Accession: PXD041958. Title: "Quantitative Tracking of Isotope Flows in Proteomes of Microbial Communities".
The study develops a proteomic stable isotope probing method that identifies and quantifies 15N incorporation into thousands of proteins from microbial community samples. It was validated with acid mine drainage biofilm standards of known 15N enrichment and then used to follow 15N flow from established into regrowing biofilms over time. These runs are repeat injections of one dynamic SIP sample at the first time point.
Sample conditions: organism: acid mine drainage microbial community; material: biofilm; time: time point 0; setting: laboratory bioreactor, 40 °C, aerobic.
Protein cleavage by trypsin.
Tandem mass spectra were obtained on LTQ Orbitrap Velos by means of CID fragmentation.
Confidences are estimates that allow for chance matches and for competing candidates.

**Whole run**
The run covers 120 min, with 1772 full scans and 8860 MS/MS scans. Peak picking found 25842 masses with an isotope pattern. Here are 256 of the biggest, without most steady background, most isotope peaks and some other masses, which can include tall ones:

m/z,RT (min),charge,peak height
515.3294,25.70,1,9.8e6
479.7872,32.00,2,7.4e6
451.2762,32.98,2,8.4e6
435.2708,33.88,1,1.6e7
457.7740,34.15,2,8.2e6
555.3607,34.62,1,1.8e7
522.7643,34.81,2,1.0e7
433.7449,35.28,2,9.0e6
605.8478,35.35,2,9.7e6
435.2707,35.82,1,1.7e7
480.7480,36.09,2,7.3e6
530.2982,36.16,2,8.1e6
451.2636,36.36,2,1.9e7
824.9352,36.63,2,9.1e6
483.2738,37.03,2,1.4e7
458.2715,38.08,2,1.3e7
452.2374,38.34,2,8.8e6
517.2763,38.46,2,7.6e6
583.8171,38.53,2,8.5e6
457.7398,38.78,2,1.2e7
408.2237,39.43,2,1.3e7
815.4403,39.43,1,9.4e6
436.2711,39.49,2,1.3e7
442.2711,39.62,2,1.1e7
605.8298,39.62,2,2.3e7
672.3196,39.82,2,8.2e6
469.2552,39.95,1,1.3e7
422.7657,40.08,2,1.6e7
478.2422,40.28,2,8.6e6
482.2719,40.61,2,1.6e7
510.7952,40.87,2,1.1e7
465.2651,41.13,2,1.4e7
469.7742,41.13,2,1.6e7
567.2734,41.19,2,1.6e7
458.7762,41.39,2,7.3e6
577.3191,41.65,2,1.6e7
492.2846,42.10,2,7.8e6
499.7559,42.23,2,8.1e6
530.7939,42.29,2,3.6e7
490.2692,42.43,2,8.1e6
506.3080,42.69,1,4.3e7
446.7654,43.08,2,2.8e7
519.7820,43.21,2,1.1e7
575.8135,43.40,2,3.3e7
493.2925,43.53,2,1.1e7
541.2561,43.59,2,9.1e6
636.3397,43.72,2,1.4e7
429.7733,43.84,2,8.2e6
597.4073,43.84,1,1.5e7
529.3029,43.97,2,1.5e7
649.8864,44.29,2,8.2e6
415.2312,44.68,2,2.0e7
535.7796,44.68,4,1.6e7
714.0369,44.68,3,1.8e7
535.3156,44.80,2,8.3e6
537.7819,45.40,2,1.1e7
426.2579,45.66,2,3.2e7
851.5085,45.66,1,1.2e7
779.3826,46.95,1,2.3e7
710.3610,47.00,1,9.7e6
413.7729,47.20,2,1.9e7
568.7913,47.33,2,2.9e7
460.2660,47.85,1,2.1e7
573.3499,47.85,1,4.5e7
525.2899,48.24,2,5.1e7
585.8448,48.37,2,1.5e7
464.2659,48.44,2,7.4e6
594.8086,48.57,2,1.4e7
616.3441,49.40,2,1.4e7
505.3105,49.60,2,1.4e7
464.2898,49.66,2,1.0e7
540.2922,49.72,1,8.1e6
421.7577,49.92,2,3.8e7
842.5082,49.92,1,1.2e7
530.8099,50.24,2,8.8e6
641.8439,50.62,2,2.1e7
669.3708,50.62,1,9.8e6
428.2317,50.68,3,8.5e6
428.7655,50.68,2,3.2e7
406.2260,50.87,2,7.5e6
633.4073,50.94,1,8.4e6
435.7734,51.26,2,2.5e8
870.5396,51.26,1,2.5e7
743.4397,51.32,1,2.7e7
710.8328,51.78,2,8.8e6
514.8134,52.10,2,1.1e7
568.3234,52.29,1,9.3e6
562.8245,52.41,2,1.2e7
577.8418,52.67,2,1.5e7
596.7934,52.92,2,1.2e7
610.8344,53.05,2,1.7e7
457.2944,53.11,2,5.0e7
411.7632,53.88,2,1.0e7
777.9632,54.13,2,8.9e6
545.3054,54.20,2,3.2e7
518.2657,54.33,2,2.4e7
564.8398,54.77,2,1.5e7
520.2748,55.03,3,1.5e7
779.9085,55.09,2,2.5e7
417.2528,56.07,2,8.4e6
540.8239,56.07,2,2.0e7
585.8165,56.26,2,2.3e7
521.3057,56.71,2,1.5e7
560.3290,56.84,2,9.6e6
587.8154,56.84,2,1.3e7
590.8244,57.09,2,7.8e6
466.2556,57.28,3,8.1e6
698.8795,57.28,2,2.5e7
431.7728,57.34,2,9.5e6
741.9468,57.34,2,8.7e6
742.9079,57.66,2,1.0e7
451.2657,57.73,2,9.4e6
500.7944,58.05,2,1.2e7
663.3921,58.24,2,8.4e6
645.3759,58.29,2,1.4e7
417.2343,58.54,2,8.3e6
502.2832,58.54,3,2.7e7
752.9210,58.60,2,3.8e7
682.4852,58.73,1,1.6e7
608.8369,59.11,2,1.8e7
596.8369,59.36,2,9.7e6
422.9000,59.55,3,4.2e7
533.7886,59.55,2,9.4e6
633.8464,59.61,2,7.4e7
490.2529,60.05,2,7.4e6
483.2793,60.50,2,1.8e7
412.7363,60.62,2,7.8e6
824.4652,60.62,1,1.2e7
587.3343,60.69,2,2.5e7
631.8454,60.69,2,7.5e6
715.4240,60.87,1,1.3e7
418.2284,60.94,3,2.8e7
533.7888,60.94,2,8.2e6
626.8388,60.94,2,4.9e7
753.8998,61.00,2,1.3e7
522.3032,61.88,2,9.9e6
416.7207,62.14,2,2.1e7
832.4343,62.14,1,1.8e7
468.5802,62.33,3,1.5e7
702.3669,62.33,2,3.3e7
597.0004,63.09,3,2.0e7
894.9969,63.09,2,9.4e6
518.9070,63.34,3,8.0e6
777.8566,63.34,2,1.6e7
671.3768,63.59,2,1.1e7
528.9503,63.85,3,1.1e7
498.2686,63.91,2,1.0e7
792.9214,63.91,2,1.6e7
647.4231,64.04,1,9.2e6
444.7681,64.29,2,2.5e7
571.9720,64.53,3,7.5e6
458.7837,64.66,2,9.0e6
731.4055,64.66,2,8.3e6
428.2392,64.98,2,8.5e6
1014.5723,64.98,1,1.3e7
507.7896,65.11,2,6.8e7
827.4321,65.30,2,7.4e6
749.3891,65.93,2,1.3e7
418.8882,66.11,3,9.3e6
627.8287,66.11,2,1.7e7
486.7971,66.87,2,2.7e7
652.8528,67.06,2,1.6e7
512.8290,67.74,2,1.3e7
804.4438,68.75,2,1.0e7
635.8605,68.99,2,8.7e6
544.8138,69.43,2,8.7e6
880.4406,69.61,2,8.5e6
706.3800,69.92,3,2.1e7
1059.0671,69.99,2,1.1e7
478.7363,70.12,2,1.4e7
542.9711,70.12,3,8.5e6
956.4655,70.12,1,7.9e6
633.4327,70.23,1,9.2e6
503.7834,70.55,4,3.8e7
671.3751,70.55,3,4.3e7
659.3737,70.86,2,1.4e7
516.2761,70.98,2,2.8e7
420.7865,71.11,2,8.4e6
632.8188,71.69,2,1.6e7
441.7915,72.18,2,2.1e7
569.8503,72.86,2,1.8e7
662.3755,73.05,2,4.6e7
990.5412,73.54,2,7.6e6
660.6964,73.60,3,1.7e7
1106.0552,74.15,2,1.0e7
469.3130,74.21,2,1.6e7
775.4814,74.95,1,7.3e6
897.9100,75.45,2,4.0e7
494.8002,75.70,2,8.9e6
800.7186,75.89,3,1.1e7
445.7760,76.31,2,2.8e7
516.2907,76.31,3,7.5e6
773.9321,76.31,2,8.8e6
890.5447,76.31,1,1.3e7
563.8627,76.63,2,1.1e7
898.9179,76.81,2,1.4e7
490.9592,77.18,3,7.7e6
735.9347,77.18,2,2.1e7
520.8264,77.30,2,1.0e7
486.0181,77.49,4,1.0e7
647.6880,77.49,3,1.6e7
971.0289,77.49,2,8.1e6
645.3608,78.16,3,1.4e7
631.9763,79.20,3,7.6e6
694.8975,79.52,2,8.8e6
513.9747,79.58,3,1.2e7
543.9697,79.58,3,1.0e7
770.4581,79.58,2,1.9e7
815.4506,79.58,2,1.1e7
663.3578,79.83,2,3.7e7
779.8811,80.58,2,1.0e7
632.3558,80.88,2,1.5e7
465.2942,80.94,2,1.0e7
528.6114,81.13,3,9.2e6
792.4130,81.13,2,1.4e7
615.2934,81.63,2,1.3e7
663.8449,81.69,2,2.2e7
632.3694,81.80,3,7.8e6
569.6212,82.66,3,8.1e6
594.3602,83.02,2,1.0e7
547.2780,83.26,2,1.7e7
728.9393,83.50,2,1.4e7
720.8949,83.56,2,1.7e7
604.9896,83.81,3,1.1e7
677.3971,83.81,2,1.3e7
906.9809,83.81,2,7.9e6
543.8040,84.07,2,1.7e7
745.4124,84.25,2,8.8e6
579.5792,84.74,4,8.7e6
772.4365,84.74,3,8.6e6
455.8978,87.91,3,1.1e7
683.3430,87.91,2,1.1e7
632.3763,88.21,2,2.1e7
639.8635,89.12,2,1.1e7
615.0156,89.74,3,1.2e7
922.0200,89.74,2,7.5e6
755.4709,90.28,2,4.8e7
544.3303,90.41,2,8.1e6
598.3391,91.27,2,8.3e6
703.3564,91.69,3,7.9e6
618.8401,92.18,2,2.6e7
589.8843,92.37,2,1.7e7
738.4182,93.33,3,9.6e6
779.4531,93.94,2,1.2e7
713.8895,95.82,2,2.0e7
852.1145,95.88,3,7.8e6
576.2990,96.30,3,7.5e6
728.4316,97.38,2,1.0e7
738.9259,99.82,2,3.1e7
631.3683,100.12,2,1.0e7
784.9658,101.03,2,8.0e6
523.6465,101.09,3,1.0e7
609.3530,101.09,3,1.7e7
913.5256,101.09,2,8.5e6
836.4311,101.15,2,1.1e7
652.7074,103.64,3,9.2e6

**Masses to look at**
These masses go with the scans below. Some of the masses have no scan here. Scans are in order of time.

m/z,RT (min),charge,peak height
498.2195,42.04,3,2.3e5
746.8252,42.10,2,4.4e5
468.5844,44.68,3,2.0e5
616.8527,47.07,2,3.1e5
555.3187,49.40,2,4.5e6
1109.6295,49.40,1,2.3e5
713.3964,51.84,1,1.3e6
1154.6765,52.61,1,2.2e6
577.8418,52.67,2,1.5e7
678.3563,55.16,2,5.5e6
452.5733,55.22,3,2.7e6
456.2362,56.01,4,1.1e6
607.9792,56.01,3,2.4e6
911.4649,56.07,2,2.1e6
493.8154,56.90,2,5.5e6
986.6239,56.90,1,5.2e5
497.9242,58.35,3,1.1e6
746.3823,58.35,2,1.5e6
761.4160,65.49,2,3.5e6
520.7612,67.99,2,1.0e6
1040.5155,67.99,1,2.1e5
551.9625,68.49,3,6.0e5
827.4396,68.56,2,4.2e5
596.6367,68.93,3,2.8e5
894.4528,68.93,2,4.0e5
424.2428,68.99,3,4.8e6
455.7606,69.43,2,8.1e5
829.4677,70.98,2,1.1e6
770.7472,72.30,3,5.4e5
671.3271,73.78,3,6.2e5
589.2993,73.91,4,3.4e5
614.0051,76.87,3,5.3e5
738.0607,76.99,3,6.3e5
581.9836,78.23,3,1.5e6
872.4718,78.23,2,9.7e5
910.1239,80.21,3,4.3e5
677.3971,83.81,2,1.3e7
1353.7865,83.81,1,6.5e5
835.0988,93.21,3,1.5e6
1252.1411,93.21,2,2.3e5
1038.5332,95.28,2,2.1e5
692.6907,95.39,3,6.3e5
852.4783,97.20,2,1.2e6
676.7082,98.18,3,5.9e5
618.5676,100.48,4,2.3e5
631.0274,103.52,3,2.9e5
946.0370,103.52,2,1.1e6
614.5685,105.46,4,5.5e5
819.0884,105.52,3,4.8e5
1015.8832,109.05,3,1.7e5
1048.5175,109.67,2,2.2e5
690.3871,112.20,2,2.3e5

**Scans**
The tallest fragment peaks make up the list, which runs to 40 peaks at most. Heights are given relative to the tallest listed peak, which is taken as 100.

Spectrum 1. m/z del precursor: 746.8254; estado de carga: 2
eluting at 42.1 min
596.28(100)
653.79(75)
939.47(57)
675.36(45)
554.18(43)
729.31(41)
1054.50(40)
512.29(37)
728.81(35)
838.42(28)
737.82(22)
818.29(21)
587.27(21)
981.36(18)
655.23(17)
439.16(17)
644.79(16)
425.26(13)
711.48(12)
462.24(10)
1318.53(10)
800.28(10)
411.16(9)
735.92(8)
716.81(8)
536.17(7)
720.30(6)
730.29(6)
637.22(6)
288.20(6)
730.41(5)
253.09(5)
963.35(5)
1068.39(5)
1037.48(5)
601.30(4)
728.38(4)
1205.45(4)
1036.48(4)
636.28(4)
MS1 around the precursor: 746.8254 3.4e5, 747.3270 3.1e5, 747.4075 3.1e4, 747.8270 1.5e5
Plausible peptides:
1) GEDHDTYYSHIR: 0.99
Ion assignments:
253.09: int(DH)
288.20: y(2)
411.16: a(4)
425.26: y(3)
439.16: b(4)
512.29: y(4)
536.17: b(5)-H2O
554.18: b(5)
587.27: y(9)-H2O++
596.28: y(9)++
637.22: b(6)-H2O
644.79: y(10)-H2O++
653.79: y(10)++
655.23: b(6)
675.36: y(5)
737.82: parent-H2O++
800.28: b(7)-H2O
818.29: b(7)
838.42: y(6)
939.47: y(7)
963.35: b(8)-H2O
981.36: b(8)
1036.48: y(8)-H2O
1037.48: y(8)-H2O iso1
1054.50: y(8)
1068.39: b(9)
1205.45: b(10)
1318.53: b(11)

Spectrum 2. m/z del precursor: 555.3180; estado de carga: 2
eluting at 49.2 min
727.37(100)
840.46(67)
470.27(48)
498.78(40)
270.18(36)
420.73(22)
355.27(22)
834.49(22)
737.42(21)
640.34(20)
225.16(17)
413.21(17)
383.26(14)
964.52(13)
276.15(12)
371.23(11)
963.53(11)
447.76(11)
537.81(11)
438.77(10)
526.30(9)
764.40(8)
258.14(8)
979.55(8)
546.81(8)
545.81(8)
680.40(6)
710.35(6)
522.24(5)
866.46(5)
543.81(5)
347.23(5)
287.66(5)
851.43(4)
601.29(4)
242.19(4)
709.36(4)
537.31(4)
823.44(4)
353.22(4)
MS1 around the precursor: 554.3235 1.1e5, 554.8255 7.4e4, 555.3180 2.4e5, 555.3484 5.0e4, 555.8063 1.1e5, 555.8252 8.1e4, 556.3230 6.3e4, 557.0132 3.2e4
Plausible peptides:
1) LGVISNLHEK: 0.99
Ion assignments:
242.19: a(3)
258.14: y(2)-H2O
270.18: b(3)
276.15: y(2)
355.27: a(4)
383.26: b(4)
413.21: y(3)
420.73: y(7)++
470.27: y(8)++
498.78: y(9)++
526.30: y(4)
546.81: parent-NH3++
640.34: y(5)
680.40: b(7)-NH3
709.36: y(6)-H2O
710.35: y(6)-NH3
727.37: y(6)
823.44: y(7)-NH3
834.49: b(8)
840.46: y(7)
963.53: b(9)

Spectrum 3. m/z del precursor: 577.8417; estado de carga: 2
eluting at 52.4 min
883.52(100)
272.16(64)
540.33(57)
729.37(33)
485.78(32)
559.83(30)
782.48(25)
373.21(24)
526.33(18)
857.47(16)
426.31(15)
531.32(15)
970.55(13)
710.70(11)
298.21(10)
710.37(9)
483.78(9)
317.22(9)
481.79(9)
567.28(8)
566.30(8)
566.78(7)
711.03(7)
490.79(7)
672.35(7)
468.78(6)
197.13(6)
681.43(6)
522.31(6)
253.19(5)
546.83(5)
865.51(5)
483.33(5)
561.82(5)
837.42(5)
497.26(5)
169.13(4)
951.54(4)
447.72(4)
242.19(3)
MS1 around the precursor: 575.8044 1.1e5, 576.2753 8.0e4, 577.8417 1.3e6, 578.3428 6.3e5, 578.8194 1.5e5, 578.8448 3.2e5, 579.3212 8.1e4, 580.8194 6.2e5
Plausible peptides:
1) IAIKGPTTTPVG: 0.99
Ion assignments:
169.13: int(PV-CO)
197.13: int(PV)
242.19: int(IK)
272.16: y(3)
298.21: b(3)
373.21: y(4)
426.31: b(4)
481.79: b(10)-H2O++
483.33: b(5)
485.78: y(10)++
490.79: b(10)++
531.32: b(11)-H2O++
540.33: b(11)++
672.35: y(7)
681.43: b(7)
729.37: y(8)
782.48: b(8)
857.47: y(9)
865.51: b(9)-H2O
883.52: b(9)
970.55: y(10)

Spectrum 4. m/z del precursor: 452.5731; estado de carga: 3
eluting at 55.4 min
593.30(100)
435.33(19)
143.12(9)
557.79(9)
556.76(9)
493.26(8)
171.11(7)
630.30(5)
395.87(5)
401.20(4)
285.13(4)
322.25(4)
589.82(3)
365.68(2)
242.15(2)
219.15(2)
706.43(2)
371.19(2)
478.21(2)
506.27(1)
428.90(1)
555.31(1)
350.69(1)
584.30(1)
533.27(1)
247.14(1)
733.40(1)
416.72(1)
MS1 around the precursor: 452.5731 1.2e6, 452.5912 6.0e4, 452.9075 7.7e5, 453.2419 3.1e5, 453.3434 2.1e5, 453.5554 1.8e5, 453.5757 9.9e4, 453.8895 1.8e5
Plausible peptides:
1) AVAEAIASHYAPR: 0.99
Ion assignments:
143.12: a(2)
171.11: b(2)
242.15: b(3)
365.68: y(6)++
371.19: b(4)
395.87: y(11)+++
401.20: y(7)++
416.72: b(9)-H2O++
428.90: y(12)+++
493.26: y(9)++
506.27: y(4)
555.31: b(6)
557.79: y(10)++
584.30: y(11)-H2O++
593.30: y(11)++

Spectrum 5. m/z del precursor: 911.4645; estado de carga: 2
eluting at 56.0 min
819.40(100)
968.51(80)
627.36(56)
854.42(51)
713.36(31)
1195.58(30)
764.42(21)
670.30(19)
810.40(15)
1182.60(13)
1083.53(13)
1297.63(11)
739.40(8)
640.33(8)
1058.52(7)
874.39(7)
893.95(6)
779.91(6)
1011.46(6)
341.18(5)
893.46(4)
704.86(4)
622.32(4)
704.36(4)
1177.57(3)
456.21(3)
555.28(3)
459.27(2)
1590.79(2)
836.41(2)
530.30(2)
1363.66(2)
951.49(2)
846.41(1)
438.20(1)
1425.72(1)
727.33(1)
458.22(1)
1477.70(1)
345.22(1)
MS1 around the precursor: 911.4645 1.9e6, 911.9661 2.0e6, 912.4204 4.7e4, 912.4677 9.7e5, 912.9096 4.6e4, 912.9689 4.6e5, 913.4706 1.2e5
Plausible peptides:
1) IAPDKDVDGFHPANLGR: 0.99
Ion assignments:
341.18: int(PDK)
345.22: y(3)
456.21: int(PDKD)
458.22: int(DKDV)
459.27: y(4)
530.30: y(5)
555.28: int(PDKDV)
622.32: b(6)-H2O
627.36: y(6)
640.33: b(6)
670.30: int(PDKDVD)
704.36: y(13)-H2O++
704.86: y(13)-H2O++ iso1
713.36: y(13)++
739.40: b(7)
764.42: y(7)
810.40: y(15)-H2O++
819.40: y(15)++
836.41: b(8)-H2O
846.41: y(16)-NH3++
854.42: b(8)
951.49: y(9)-NH3
968.51: y(9)
1058.52: b(10)
1083.53: y(10)
1177.57: b(11)-H2O
1182.60: y(11)
1195.58: b(11)
1297.63: y(12)
1363.66: b(13)
1425.72: y(13)
1477.70: b(14)
1590.79: b(15)

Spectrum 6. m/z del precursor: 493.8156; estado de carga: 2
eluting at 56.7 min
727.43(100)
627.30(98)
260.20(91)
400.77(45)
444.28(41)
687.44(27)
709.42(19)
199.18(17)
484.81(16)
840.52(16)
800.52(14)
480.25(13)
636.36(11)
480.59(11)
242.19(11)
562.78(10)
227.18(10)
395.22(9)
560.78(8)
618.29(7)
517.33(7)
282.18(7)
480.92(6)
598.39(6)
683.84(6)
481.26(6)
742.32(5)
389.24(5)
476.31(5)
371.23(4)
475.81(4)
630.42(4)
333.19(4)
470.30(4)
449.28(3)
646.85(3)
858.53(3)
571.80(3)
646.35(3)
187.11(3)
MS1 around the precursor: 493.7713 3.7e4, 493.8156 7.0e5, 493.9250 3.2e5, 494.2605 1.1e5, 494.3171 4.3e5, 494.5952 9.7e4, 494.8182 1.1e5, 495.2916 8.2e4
Plausible peptides:
1) VSLGLKQ[Deamidated]LK: 0.99
Ion assignments:
187.11: b(2)
242.19: y(2)-H2O
260.20: y(2)
282.18: b(3)-H2O
371.23: y(3)-H2O
389.24: y(3)
400.77: y(7)++
444.28: y(8)++
470.30: b(5)
484.81: parent-H2O++
517.33: y(4)
598.39: b(6)
630.42: y(5)
687.44: y(6)
709.42: b(7)-H2O
727.43: b(7)
800.52: y(7)
840.52: b(8)

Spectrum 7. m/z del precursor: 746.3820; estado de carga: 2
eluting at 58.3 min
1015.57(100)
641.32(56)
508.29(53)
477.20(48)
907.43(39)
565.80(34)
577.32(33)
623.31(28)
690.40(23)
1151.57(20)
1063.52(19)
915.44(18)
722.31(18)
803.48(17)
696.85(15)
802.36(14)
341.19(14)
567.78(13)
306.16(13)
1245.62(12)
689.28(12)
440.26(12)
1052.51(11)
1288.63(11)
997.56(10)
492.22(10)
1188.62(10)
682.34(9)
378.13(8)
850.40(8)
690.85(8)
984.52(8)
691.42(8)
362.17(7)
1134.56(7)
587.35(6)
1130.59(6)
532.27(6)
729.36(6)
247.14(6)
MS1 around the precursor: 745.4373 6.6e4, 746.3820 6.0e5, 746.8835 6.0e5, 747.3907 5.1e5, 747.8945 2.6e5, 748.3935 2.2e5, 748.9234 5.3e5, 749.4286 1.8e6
Plausible peptides:
1) VFDDPDIIHVHGK: 0.99
Ion assignments:
247.14: b(2)
341.19: y(3)
362.17: b(3)
378.13: int(FDD)
440.26: y(4)
477.20: b(4)
508.29: y(9)++
565.80: y(10)++
577.32: y(5)
623.31: y(11)++
689.28: b(6)
690.40: y(6)
696.85: y(12)++
802.36: b(7)
803.48: y(7)
915.44: b(8)
997.56: y(9)-H2O
1015.57: y(9)
1052.51: b(9)
1130.59: y(10)
1151.57: b(10)
1245.62: y(11)
1288.63: b(11)

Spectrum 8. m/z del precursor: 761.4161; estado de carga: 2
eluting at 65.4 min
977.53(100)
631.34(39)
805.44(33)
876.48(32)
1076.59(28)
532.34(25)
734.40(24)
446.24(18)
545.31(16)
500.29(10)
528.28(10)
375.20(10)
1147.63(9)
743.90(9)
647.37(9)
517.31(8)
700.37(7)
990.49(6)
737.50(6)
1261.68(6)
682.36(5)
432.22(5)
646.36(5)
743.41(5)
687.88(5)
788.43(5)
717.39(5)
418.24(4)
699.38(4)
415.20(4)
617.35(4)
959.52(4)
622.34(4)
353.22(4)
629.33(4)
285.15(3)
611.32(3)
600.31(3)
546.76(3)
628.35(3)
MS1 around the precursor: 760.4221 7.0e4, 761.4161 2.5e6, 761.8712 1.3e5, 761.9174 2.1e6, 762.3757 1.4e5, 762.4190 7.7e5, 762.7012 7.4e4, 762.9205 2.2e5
Plausible peptides:
1) FLNAVTAASDSLGKK: 0.99
Ion assignments:
285.15: int(NAV)
375.20: b(3)
418.24: a(4)
446.24: b(4)
517.31: a(5)
528.28: b(5)-NH3
532.34: y(5)
545.31: b(5)
622.34: y(13)-H2O++
628.35: b(6)-H2O
629.33: b(6)-NH3
631.34: y(13)++
646.36: b(6)
647.37: y(6)
687.88: y(14)++
699.38: b(7)-H2O
700.37: b(7)-NH3
717.39: b(7)
734.40: y(7)
788.43: b(8)
805.44: y(8)
876.48: y(9)
959.52: y(10)-H2O
977.53: y(10)
990.49: b(10)
1076.59: y(11)
1147.63: y(12)
1261.68: y(13)

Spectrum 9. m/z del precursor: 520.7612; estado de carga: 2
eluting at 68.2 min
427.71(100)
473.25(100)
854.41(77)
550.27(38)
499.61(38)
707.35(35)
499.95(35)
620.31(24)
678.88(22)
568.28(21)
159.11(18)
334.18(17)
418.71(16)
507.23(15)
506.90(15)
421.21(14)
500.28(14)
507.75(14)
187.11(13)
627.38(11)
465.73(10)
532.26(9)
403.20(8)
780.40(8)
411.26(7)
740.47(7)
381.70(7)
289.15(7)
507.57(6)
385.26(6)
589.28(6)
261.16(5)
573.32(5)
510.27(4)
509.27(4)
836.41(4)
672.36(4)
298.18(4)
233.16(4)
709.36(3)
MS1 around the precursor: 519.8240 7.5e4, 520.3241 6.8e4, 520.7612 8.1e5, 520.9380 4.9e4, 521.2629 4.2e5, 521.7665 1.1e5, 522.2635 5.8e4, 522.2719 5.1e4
Plausible peptides:
1) SVFSFPGGSR: 0.90
Ion assignments:
159.11: a(2)
187.11: b(2)
334.18: b(3)
403.20: b(4)-H2O
418.71: y(8)-H2O++
421.21: b(4)
427.71: y(8)++
473.25: y(5)
550.27: b(5)-H2O
568.28: b(5)
620.31: y(6)
707.35: y(7)
836.41: y(8)-H2O
854.41: y(8)

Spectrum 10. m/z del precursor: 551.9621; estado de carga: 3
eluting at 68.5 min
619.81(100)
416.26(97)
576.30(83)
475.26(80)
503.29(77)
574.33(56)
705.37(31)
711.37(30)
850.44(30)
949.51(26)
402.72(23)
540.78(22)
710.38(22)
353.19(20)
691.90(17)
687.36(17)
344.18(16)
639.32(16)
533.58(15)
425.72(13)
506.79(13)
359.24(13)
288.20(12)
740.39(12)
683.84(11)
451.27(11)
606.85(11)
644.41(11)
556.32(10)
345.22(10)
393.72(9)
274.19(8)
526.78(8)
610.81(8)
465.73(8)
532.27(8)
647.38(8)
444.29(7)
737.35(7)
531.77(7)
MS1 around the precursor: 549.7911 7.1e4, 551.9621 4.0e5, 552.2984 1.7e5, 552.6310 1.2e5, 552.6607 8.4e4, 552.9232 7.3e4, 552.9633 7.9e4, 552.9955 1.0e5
Plausible peptides:
1) AALASHDAIVMASGALR: 0.99
Ion assignments:
288.20: y(2)
344.18: y(7)-H2O++
353.19: y(7)++
359.24: y(3)
393.72: y(8)-H2O++
402.72: y(8)++
416.26: y(4)
425.72: b(9)++
475.26: b(10)++
503.29: y(5)
531.77: b(11)-H2O++
532.27: b(11)-H2O++ iso1
540.78: b(11)++
556.32: y(6)-H2O
574.33: y(6)
576.30: b(12)++
610.81: b(13)-H2O++
619.81: b(13)++
639.32: b(14)-H2O++
683.84: b(15)++
687.36: y(7)-H2O
705.37: y(7)
737.35: b(8)
740.39: b(16)++
850.44: b(9)
949.51: b(10)

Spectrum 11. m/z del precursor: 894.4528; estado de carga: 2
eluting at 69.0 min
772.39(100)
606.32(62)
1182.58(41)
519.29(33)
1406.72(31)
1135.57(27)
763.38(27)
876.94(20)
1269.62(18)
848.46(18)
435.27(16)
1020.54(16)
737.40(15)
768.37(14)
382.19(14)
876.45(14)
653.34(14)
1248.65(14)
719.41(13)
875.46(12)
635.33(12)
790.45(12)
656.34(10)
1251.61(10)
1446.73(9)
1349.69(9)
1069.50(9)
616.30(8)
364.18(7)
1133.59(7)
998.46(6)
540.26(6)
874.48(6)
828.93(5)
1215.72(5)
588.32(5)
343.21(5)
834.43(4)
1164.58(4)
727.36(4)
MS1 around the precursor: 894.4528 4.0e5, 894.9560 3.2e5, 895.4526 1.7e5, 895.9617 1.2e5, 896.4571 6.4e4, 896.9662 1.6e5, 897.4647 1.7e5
Plausible peptides:
1) MIHGTIDETAISPFAGK: 0.99
Ion assignments:
364.18: b(3)-H2O
382.19: b(3)
519.29: y(5)
540.26: b(5)
588.32: y(6)-H2O
606.32: y(6)
635.33: b(6)-H2O
653.34: b(6)
719.41: y(7)
763.38: y(15)-H2O++
768.37: b(7)
772.39: y(15)++
790.45: y(8)
828.93: y(16)++
998.46: b(9)
1020.54: y(10)
1069.50: b(10)
1135.57: y(11)
1164.58: b(11)-H2O
1182.58: b(11)
1248.65: y(12)
1251.61: b(12)-H2O
1269.62: b(12)
1349.69: y(13)
1406.72: y(14)

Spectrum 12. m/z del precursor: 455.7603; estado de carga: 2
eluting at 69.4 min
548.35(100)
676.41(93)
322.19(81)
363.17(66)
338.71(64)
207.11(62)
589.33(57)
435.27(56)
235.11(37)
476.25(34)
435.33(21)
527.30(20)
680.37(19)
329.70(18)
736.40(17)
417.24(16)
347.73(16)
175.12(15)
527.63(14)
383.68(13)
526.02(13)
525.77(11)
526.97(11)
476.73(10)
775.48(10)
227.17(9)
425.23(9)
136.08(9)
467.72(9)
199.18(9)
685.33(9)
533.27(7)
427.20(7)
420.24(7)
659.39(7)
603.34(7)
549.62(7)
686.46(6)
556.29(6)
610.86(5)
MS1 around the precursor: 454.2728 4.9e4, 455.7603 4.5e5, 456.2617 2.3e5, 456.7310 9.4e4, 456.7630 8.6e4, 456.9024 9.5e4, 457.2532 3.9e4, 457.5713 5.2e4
Plausible peptides:
1) AYQILFR: 0.45
2) AYQLLFR: 0.45
Ion assignments (top candidate):
136.08: immonium Y
175.12: y(1)
199.18: int(IL-CO)
207.11: a(2)
227.17: int(IL)
235.11: b(2)
322.19: y(2)
338.71: y(5)++
363.17: b(3)
420.24: y(6)++
435.27: y(3)
476.25: b(4)
548.35: y(4)
589.33: b(5)
659.39: y(5)-NH3
676.41: y(5)
736.40: b(6)

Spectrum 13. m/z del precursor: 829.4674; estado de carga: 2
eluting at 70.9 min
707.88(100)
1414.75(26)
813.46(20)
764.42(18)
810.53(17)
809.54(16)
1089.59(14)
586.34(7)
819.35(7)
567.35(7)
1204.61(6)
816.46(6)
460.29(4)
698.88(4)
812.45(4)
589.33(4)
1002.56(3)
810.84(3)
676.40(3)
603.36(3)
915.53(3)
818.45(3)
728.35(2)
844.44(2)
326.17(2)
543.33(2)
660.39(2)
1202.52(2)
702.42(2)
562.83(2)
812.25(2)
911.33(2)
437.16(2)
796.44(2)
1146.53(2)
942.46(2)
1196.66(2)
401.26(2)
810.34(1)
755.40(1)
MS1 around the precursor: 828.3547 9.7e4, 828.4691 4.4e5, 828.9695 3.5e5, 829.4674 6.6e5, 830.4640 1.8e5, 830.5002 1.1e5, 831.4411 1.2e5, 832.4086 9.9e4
Plausible peptides:
1) KIPLDSSVNLETIAR at M+2: 0.90
Ion assignments:
326.17: int(PLD)
460.29: y(4)
567.35: b(5)
589.33: y(5)
698.88: y(13)-H2O++
702.42: y(6)
707.88: y(13)++
764.42: y(14)++
816.46: y(7)
915.53: y(8)
1002.56: y(9)
1089.59: y(10)
1196.66: b(11)
1204.61: y(11)
1414.75: y(13)

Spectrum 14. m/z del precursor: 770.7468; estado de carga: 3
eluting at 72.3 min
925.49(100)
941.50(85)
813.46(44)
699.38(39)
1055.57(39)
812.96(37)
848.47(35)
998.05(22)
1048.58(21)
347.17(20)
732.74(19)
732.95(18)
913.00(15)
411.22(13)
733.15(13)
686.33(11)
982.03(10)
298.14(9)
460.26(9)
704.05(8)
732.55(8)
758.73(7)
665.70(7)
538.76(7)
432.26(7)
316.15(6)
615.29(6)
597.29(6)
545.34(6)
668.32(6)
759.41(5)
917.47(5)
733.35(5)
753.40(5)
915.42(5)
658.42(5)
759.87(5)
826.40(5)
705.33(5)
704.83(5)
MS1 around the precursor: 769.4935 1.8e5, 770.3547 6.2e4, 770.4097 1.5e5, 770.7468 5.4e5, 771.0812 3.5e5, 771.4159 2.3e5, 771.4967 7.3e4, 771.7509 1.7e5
Plausible peptides:
1) N[Deamidated]VTLGEAPSYGKPVLLHDALSK: 0.90
Ion assignments:
298.14: b(3)-H2O
316.15: b(3)
411.22: b(4)-H2O
597.29: b(6)-H2O
615.29: b(6)
665.70: y(19)+++
668.32: b(7)-H2O
686.33: b(7)
699.38: y(20)+++
812.96: y(15)++
813.46: y(15)++ iso1
848.47: y(16)++
913.00: y(17)++
941.50: y(18)++
998.05: y(19)++
1048.58: y(20)++

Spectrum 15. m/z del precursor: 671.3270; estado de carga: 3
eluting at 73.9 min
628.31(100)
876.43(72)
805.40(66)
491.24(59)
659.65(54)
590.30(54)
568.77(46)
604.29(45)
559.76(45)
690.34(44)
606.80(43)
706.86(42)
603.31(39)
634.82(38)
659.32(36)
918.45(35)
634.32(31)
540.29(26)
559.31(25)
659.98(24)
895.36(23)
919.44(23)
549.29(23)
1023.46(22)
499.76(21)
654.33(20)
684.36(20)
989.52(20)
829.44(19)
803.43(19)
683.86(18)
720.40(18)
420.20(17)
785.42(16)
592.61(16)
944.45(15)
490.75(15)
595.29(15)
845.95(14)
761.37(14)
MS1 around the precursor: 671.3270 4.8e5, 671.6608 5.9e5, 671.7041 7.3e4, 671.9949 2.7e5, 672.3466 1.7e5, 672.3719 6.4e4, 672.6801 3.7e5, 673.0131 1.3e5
Plausible peptides:
1) EMREFSDKLAQSVANMR: 0.99
Ion assignments:
420.20: y(3)
491.24: y(4)
559.31: y(10)++
559.76: b(9)-H2O++
568.77: b(9)++
590.30: y(5)
595.29: b(10)-H2O++
604.29: b(10)++
628.31: y(16)+++
761.37: b(13)++
805.40: y(7)
876.43: y(8)
895.36: b(7)
919.44: b(16)++
989.52: y(9)
1023.46: b(8)

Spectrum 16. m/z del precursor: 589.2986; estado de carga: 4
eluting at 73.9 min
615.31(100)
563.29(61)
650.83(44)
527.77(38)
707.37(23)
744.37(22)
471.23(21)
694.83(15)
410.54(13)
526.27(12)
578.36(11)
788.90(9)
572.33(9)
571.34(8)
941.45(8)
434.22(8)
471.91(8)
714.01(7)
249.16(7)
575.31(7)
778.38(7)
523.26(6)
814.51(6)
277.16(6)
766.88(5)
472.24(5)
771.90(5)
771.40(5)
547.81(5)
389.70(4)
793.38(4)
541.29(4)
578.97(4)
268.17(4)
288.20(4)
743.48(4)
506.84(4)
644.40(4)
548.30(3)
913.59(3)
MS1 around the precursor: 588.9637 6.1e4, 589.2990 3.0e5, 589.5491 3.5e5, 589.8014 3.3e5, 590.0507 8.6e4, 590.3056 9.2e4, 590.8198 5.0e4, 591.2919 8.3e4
Plausible peptides:
1) FHPDIPAYIAPEEN[Deamidated]RELSVR: 0.50
Ion assignments:
249.16: int(YI-CO)
277.16: int(YI)
389.70: b(7)++
410.54: y(10)+++
434.22: y(11)+++
471.23: b(8)++
471.91: y(12)+++
526.27: y(13)+++
527.77: b(9)++
563.29: b(10)++
615.31: y(10)++
650.83: y(11)++
707.37: y(12)++
778.38: b(7)
788.90: y(13)++
941.45: b(8)

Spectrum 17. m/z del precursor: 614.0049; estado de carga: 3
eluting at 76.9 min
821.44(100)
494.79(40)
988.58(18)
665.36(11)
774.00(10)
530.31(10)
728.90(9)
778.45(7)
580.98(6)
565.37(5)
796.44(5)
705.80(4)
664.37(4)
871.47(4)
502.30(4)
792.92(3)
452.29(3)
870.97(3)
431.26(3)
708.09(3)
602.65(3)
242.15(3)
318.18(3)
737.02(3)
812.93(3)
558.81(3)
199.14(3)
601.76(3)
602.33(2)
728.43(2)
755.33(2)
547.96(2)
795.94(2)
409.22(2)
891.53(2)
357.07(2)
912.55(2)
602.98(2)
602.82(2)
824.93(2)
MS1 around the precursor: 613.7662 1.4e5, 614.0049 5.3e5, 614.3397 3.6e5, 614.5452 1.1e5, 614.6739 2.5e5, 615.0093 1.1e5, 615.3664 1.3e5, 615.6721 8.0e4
Plausible peptides:
1) VVGQEEALQAVSNAIRR: 0.90
Ion assignments:
199.14: b(2)
242.15: int(LQ)
547.96: y(15)+++
580.98: y(16)+++
664.37: y(12)++
728.90: y(13)++
792.92: y(14)++
821.44: y(15)++
824.93: b(16)-NH3++
870.97: y(16)++
871.47: y(16)++ iso1

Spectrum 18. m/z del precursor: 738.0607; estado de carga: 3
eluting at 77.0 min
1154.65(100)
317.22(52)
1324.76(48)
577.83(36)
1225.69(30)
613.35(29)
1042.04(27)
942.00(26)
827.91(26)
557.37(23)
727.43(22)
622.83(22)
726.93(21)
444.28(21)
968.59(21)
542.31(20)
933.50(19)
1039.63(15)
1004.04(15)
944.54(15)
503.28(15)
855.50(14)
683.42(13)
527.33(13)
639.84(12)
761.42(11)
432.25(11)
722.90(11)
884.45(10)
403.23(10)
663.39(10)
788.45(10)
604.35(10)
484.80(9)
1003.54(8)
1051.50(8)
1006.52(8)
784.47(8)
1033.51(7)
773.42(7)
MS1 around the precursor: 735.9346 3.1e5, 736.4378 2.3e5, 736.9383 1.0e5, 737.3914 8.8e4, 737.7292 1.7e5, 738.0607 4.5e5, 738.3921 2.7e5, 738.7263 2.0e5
Plausible peptides:
1) KAEPYLAYDKVNFDIPISK at M+1: 0.90
Ion assignments:
444.28: y(4)
557.37: y(5)
639.84: b(11)++
773.42: b(7)
827.91: b(14)++
884.45: b(15)++
933.50: y(8)
942.00: y(16)++
1006.52: y(17)++
1042.04: y(18)++
1051.50: b(9)

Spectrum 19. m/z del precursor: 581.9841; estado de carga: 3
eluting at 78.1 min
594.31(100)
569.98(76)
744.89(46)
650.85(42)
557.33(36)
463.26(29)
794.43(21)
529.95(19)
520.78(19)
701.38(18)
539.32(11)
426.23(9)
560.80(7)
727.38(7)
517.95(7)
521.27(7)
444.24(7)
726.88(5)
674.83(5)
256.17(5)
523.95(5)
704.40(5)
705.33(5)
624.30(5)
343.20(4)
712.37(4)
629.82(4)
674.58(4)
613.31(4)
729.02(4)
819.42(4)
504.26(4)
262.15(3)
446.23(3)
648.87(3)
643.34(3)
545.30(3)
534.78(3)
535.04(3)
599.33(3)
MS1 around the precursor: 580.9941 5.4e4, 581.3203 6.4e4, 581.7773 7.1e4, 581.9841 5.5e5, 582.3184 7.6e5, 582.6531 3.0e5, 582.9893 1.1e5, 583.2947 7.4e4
Plausible peptides:
1) GVVSTLFDPEGRPTLR: 0.99
Ion assignments:
256.17: b(3)
343.20: b(4)
426.23: b(5)-H2O
444.24: b(5)
463.26: y(8)++
520.78: y(9)++
529.95: y(14)+++
539.32: b(6)-H2O
557.33: b(6)
594.31: y(10)++
629.82: b(12)++
650.85: y(11)++
701.38: y(12)++
704.40: b(7)
744.89: y(13)++
794.43: y(14)++
819.42: b(8)

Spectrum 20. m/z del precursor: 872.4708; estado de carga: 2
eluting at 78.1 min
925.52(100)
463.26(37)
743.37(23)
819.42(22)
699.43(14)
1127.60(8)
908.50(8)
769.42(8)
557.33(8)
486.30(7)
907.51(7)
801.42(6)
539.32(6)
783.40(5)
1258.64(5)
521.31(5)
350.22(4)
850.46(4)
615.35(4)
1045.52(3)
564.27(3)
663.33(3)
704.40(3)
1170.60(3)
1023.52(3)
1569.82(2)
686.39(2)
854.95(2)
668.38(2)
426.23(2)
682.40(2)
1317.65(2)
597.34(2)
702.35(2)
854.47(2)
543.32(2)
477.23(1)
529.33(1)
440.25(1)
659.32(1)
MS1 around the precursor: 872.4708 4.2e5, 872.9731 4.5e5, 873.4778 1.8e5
Same neutral mass as scan 19, in a different charge state and at about the same time. The peaks in common include scan 19's b(6), b(7), b(8) and y(8)++.
Plausible peptides:
1) GVVSTLFDPEGRPTLR: 0.90
Ion assignments:
426.23: b(5)-H2O
463.26: y(8)++
477.23: int(TLFD)
486.30: y(4)
529.33: a(6)
539.32: b(6)-H2O
557.33: b(6)
682.40: y(6)-NH3
686.39: b(7)-H2O
699.43: y(6)
704.40: b(7)
801.42: b(8)-H2O
819.42: b(8)
907.51: y(8)-H2O
908.50: y(8)-NH3
925.52: y(8)
1023.52: y(9)-NH3
1045.52: b(10)
1170.60: y(10)-NH3
1258.64: b(12)
1569.82: b(15)

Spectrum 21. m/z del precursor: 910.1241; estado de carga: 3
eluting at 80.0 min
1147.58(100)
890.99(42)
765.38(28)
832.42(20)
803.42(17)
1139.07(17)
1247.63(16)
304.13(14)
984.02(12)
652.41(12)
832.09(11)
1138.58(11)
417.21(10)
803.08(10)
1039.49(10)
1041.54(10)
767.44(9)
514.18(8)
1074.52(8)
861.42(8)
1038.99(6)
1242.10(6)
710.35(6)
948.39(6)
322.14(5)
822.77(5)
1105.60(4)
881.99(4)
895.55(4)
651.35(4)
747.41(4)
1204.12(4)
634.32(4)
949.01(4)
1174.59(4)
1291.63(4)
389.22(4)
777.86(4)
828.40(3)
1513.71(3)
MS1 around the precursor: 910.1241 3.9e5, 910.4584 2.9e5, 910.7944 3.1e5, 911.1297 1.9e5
Plausible peptides:
1) SFSLPDDADPQ[Deamidated]RVTATMKDGVLHVK: 0.80
Ion assignments:
304.13: b(3)-H2O
322.14: b(3)
417.21: b(4)-H2O
514.18: int(PDDAD)
652.41: y(6)
767.44: y(7)
803.08: y(22)+++
803.42: y(22)+++ iso1
832.09: y(23)+++
832.42: y(23)+++ iso1
881.99: y(16)-H2O++
890.99: y(16)++
948.39: b(9)
984.02: y(18)++
1038.99: b(19)++
1039.49: b(19)++ iso1
1041.54: y(19)++
1138.58: y(21)-H2O++
1139.07: y(21)-NH3++
1147.58: y(21)++
1204.12: y(22)++
1242.10: b(23)++
1247.63: y(23)++
1291.63: b(24)++

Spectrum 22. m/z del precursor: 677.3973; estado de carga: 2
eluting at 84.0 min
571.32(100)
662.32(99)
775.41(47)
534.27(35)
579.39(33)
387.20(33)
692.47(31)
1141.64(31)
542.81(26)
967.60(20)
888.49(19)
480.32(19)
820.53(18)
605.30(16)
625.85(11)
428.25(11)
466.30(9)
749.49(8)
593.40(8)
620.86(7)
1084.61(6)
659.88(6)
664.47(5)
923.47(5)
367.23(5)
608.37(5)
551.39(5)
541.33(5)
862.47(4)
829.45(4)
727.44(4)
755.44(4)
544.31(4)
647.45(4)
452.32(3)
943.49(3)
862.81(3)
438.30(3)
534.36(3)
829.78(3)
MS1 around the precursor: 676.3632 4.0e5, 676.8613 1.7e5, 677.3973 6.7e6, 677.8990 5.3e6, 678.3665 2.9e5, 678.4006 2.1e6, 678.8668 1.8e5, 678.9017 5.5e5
Plausible peptides:
1) LVGPVLIGAFPDR: 0.99
Ion assignments:
367.23: b(4)
387.20: y(3)
438.30: a(5)
466.30: b(5)
480.32: int(PVLIG)
534.27: y(4)
542.81: y(10)++
551.39: a(6)
571.32: y(11)++
579.39: b(6)
605.30: y(5)
620.86: y(12)++
662.32: y(6)
664.47: a(7)
692.47: b(7)
749.49: b(8)
775.41: y(7)
820.53: b(9)
888.49: y(8)
967.60: b(10)
1084.61: y(10)
1141.64: y(11)

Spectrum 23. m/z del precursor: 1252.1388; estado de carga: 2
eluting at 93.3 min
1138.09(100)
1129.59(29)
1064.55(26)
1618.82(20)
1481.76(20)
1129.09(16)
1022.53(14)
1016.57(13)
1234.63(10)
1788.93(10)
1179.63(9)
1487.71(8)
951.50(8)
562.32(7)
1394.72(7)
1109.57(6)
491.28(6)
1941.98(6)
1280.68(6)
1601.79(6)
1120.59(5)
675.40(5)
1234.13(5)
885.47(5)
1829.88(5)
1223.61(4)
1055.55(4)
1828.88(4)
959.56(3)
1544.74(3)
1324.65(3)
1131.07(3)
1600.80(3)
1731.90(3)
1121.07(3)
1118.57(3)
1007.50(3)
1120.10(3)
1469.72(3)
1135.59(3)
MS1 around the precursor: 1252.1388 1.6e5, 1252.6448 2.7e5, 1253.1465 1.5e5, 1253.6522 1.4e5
Plausible peptides:
1) LDFPELGLHSNTYGGNLLASVASK: 0.99
Ion assignments:
491.28: y(5)
562.32: y(6)
675.40: y(7)
885.47: b(8)
951.50: y(19)++
959.56: y(10)
1007.50: y(20)-NH3++
1016.57: y(11)
1022.53: b(9)
1055.55: y(21)-H2O++
1064.55: y(21)++
1109.57: b(10)
1129.09: y(22)-H2O++
1129.59: y(22)-NH3++
1135.59: b(22)++
1138.09: y(22)++
1179.63: y(12)
1223.61: b(11)
1280.68: y(13)
1324.65: b(12)
1394.72: y(14)
1469.72: b(13)-H2O
1481.76: y(15)
1487.71: b(13)
1544.74: b(14)
1600.80: y(16)-H2O
1618.82: y(16)
1731.90: y(17)
1788.93: y(18)
1828.88: b(17)
1829.88: b(17) iso1
1941.98: b(18)

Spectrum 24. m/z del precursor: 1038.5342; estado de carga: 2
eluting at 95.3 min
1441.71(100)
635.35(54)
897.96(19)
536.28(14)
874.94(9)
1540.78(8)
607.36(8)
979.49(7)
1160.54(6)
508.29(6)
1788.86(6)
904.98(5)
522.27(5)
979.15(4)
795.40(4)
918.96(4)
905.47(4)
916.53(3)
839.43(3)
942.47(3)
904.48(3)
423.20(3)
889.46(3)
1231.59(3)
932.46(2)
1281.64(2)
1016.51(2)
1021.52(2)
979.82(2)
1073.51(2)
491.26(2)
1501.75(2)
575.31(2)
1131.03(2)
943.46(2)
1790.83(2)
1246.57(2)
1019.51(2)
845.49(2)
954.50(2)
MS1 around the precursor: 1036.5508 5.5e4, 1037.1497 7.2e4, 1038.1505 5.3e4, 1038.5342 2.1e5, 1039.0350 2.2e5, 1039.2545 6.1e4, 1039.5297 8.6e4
Plausible peptides:
1) VIDAHVPLASMFGYATDLR: 0.99
Ion assignments:
423.20: int(DAHV)
508.29: a(5)
536.28: b(5)
575.31: y(5)
607.36: a(6)
635.35: b(6)
795.40: y(7)
839.43: y(15)++
845.49: b(8)
874.94: y(16)++
916.53: b(9)
932.46: y(17)++
942.47: y(8)
1073.51: y(9)
1160.54: y(10)
1231.59: y(11)
1441.71: y(13)
1501.75: b(14)
1540.78: y(14)
1788.86: b(17)

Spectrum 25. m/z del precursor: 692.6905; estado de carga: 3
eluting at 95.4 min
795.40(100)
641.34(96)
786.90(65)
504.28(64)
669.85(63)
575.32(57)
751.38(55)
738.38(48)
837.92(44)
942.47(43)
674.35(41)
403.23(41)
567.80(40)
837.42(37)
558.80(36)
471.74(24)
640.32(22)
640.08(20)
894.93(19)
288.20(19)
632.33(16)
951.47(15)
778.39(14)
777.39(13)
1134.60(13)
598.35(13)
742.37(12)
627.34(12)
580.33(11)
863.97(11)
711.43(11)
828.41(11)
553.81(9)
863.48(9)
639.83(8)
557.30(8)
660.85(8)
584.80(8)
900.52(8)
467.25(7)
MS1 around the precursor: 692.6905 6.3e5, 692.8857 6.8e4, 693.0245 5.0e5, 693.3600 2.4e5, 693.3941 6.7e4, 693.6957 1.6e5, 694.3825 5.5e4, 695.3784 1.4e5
Same neutral mass as scan 24, in a different charge state and at about the same time. Recurring here: that scan's y(5), y(7) and y(8).
Plausible peptides:
1) VIDAHVPLASMFGYATDLR: 0.90
Ion assignments:
288.20: y(2)
403.23: y(3)
471.74: y(8)++
504.28: y(4)
557.30: y(5)-H2O
558.80: b(11)-H2O++
567.80: b(11)++
575.32: y(5)
632.33: b(12)-H2O++
641.34: b(12)++
660.85: b(13)-H2O++
669.85: b(13)++
738.38: y(6)
742.37: b(14)-H2O++
751.38: b(14)++
777.39: y(7)-H2O
786.90: b(15)++
795.40: y(7)
828.41: b(16)-H2O++
837.42: b(16)++
837.92: b(16)++ iso1
894.93: b(17)++
942.47: y(8)
951.47: b(18)++
1134.60: b(11)

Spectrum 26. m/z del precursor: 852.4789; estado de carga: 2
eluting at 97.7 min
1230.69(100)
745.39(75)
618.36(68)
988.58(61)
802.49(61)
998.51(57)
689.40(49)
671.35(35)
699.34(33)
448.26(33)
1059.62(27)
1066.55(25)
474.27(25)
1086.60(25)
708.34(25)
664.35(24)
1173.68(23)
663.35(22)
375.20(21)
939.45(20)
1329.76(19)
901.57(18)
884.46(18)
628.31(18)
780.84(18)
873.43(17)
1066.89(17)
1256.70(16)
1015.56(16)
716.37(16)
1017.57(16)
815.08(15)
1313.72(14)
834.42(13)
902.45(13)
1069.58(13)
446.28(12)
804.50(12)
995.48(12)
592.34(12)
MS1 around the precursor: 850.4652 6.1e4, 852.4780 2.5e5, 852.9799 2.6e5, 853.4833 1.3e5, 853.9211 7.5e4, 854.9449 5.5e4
Plausible peptides:
1) VGFAVGNASVLAGLGMIK: 0.99
Ion assignments:
375.20: b(4)
446.28: a(5)
448.26: y(4)
474.27: b(5)
618.36: y(6)
628.31: b(7)-NH3
689.40: y(7)
699.34: b(8)-NH3
716.37: b(8)
802.49: y(8)
884.46: b(10)-H2O
988.58: y(10)
1015.56: b(11)
1059.62: y(11)
1069.58: b(12)-NH3
1086.60: b(12)
1230.69: y(13)
1256.70: b(14)
1313.72: b(15)
1329.76: y(14)

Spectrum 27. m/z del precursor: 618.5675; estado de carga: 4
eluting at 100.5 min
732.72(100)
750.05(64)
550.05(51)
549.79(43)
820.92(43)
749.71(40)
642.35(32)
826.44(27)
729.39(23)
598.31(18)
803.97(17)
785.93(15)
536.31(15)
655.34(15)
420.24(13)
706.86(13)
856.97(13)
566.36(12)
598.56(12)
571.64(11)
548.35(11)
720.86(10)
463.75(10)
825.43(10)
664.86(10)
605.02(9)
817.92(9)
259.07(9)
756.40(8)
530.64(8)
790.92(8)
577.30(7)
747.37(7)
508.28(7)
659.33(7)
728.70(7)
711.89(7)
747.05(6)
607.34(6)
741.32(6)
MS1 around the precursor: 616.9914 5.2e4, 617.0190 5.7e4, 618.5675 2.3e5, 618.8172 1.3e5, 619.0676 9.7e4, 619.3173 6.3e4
Plausible peptides:
1) QM[Oxidation]PGSLEAALQ[Deamidated]ALEKDHDFLLK: 0.85
Ion assignments:
259.07: b(2)-NH3
508.28: y(8)++
549.79: y(20)++++
550.05: y(20)++++ iso1
571.64: y(15)+++
664.86: y(11)++
729.39: y(12)++
732.72: y(20)+++
741.32: b(7)-H2O
785.93: y(13)++
856.97: y(15)++

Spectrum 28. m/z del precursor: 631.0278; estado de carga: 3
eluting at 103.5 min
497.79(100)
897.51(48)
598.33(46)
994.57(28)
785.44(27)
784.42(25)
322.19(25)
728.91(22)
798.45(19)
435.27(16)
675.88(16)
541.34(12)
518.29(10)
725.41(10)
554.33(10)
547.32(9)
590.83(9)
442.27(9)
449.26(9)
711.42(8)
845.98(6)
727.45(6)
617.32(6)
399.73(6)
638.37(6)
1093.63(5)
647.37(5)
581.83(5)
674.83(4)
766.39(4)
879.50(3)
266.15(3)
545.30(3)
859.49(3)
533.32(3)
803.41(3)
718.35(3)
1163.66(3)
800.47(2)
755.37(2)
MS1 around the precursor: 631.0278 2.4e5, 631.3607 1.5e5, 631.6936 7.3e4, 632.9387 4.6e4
Plausible peptides:
1) VTAGLVGGEIPVSLYLFR: 0.99
Ion assignments:
322.19: y(2)
399.73: y(6)++
435.27: y(3)
442.27: b(5)
497.79: y(8)++
541.34: b(6)
554.33: y(9)++
598.33: y(4)
647.37: y(11)++
675.88: y(12)++
711.42: y(5)
725.41: y(13)++
784.42: b(9)
798.45: y(6)
845.98: y(16)++
879.50: b(10)-H2O
897.51: b(10)
1093.63: b(12)

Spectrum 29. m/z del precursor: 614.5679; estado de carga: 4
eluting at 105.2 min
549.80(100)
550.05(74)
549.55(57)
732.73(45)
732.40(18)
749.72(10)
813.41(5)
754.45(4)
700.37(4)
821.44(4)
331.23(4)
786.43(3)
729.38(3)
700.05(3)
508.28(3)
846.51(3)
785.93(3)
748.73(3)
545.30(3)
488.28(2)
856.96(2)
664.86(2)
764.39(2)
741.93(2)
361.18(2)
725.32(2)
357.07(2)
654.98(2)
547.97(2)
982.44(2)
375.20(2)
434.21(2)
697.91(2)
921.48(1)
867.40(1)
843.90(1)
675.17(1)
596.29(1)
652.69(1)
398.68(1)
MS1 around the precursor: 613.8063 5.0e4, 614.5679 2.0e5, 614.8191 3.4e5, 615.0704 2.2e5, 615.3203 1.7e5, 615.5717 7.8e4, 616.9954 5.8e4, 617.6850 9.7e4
Relative to scan 27, the neutral mass is about 16.00 Da lighter. Recurring here: that scan's y(8)++, y(11)++, y(12)++, y(13)++, y(15)++, y(20)+++ and y(20)++++.
Plausible peptides:
1) QMPGSLEAALQ[Deamidated]ALEKDHDFLLK: 0.90
Ion assignments:
508.28: y(8)++
547.97: y(14)+++
549.80: y(20)++++
550.05: y(20)++++ iso1
596.29: b(6)-H2O
664.86: y(11)++
700.37: y(19)+++
725.32: b(7)-H2O
729.38: y(12)++
732.73: y(20)+++
785.93: y(13)++
786.43: y(13)++ iso1
821.44: y(14)++
856.96: y(15)++
867.40: b(9)-H2O
921.48: y(16)++

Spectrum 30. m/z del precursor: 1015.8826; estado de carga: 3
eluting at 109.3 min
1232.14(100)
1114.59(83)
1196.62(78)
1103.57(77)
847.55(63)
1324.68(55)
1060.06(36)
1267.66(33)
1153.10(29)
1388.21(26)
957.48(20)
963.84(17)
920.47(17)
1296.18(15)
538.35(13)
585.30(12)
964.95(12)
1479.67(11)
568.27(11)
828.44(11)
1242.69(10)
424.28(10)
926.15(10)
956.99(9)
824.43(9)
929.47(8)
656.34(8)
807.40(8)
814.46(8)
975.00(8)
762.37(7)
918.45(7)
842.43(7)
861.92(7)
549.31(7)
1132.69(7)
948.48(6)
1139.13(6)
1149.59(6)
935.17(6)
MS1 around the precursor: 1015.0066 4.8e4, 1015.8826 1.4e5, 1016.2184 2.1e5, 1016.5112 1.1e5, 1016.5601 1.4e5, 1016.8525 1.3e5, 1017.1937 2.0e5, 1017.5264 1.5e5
Plausible peptides:
1) LELVGEETELDKSVIEEIGDPLVHIIR: 0.60
Ion assignments:
424.28: y(7)++
538.35: y(4)
828.44: b(15)++
847.55: y(7)
935.17: y(25)+++
948.48: b(17)-H2O++
957.48: b(17)++
1132.69: y(10)
1267.66: y(22)++
1296.18: y(23)++

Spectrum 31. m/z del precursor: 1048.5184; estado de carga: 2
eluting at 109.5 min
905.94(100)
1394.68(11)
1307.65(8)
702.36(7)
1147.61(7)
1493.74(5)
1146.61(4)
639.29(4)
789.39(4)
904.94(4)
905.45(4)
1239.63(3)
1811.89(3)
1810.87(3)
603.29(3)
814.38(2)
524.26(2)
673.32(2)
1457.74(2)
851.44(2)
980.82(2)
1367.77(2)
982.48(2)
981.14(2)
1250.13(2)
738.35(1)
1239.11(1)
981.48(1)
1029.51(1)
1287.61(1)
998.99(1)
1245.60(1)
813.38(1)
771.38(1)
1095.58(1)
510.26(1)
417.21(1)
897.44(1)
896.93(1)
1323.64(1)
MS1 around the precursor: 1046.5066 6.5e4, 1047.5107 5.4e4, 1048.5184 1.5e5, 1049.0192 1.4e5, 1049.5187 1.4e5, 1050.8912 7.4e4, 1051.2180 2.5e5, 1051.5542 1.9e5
Plausible peptides:
1) VWPGYVSPDLMLVN[Deamidated]WYR: 0.99
Ion assignments:
417.21: int(PGYV)
524.26: y(3)
603.29: b(5)
639.29: y(4)
702.36: b(6)
738.35: y(5)
771.38: b(7)-H2O
789.39: b(7)
851.44: y(6)
905.94: y(15)++
982.48: y(7)
998.99: y(16)++
1245.60: b(11)
1307.65: y(10)
1394.68: y(11)
1457.74: b(13)
1493.74: y(12)
1810.87: y(15)

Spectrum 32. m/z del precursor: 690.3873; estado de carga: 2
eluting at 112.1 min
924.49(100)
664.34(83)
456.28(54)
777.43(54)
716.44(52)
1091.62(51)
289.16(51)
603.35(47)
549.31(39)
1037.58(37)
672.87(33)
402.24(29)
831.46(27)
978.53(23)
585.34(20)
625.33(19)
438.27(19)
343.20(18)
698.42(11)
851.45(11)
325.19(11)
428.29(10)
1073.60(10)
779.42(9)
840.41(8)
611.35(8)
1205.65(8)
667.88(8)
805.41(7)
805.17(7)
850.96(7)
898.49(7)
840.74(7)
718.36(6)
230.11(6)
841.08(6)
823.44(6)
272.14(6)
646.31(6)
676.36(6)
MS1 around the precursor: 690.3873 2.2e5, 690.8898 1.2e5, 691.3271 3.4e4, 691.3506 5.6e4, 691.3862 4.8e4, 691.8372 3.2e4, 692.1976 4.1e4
Plausible peptides:
1) SAALLFLDFLNR: 0.99
Ion assignments:
230.11: b(3)
272.14: y(2)-NH3
289.16: y(2)
325.19: b(4)-H2O
343.20: b(4)
402.24: y(3)
428.29: a(5)
438.27: b(5)-H2O
456.28: b(5)
549.31: y(4)
585.34: b(6)-H2O
603.35: b(6)
611.35: y(10)++
664.34: y(5)
698.42: b(7)-H2O
716.44: b(7)
777.43: y(6)
831.46: b(8)
924.49: y(7)
978.53: b(9)
1037.58: y(8)
1073.60: b(10)-H2O
1091.62: b(10)
1205.65: b(11)

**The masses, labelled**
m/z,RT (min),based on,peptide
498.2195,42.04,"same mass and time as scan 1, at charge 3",GEDHDTYYSHIR
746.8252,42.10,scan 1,GEDHDTYYSHIR
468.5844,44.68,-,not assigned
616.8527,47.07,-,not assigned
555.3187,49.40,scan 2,LGVISNLHEK
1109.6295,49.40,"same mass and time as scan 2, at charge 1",LGVISNLHEK
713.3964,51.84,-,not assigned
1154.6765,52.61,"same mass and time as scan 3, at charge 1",IAIKGPTTTPVG
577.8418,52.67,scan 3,IAIKGPTTTPVG
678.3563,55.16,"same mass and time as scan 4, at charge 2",AVAEAIASHYAPR
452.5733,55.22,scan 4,AVAEAIASHYAPR
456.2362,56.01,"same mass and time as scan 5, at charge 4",IAPDKDVDGFHPANLGR
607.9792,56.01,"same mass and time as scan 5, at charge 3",IAPDKDVDGFHPANLGR
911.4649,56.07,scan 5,IAPDKDVDGFHPANLGR
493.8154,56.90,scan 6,VSLGLKQ[Deamidated]LK
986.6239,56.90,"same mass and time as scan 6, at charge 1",VSLGLKQ[Deamidated]LK
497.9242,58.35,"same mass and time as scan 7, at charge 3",VFDDPDIIHVHGK
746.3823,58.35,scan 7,VFDDPDIIHVHGK
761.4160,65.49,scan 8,FLNAVTAASDSLGKK
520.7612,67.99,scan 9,SVFSFPGGSR
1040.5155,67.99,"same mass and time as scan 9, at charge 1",SVFSFPGGSR
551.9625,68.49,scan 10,AALASHDAIVMASGALR
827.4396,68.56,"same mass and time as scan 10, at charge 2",AALASHDAIVMASGALR
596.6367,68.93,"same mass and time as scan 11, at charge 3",MIHGTIDETAISPFAGK
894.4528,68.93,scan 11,MIHGTIDETAISPFAGK
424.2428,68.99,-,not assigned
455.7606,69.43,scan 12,AYQILFR (I or L uncertain)
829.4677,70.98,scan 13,KIPLDSSVNLETIAR at M+2
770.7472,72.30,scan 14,N[Deamidated]VTLGEAPSYGKPVLLHDALSK
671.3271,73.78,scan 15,EMREFSDKLAQSVANMR
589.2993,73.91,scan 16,FHPDIPAYIAPEEN[Deamidated]RELSVR (uncertain)
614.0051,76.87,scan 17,VVGQEEALQAVSNAIRR
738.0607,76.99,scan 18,KAEPYLAYDKVNFDIPISK at M+1
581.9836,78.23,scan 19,GVVSTLFDPEGRPTLR
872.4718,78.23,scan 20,GVVSTLFDPEGRPTLR
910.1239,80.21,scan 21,SFSLPDDADPQ[Deamidated]RVTATMKDGVLHVK (uncertain)
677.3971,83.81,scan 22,LVGPVLIGAFPDR
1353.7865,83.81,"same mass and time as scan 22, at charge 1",LVGPVLIGAFPDR
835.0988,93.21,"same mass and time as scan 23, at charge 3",LDFPELGLHSNTYGGNLLASVASK
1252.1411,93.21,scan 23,LDFPELGLHSNTYGGNLLASVASK
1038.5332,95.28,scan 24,VIDAHVPLASMFGYATDLR
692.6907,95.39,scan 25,VIDAHVPLASMFGYATDLR
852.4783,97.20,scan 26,VGFAVGNASVLAGLGMIK
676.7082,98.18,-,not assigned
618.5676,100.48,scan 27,QM[Oxidation]PGSLEAALQ[Deamidated]ALEKDHDFLLK
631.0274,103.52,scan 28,VTAGLVGGEIPVSLYLFR
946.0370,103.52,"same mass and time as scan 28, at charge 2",VTAGLVGGEIPVSLYLFR
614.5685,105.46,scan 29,QMPGSLEAALQ[Deamidated]ALEKDHDFLLK
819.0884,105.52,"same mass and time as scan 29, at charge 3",QMPGSLEAALQ[Deamidated]ALEKDHDFLLK
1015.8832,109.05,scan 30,LELVGEETELDKSVIEEIGDPLVHIIR (uncertain)
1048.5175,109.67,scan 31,VWPGYVSPDLMLVN[Deamidated]WYR
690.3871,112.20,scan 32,SAALLFLDFLNR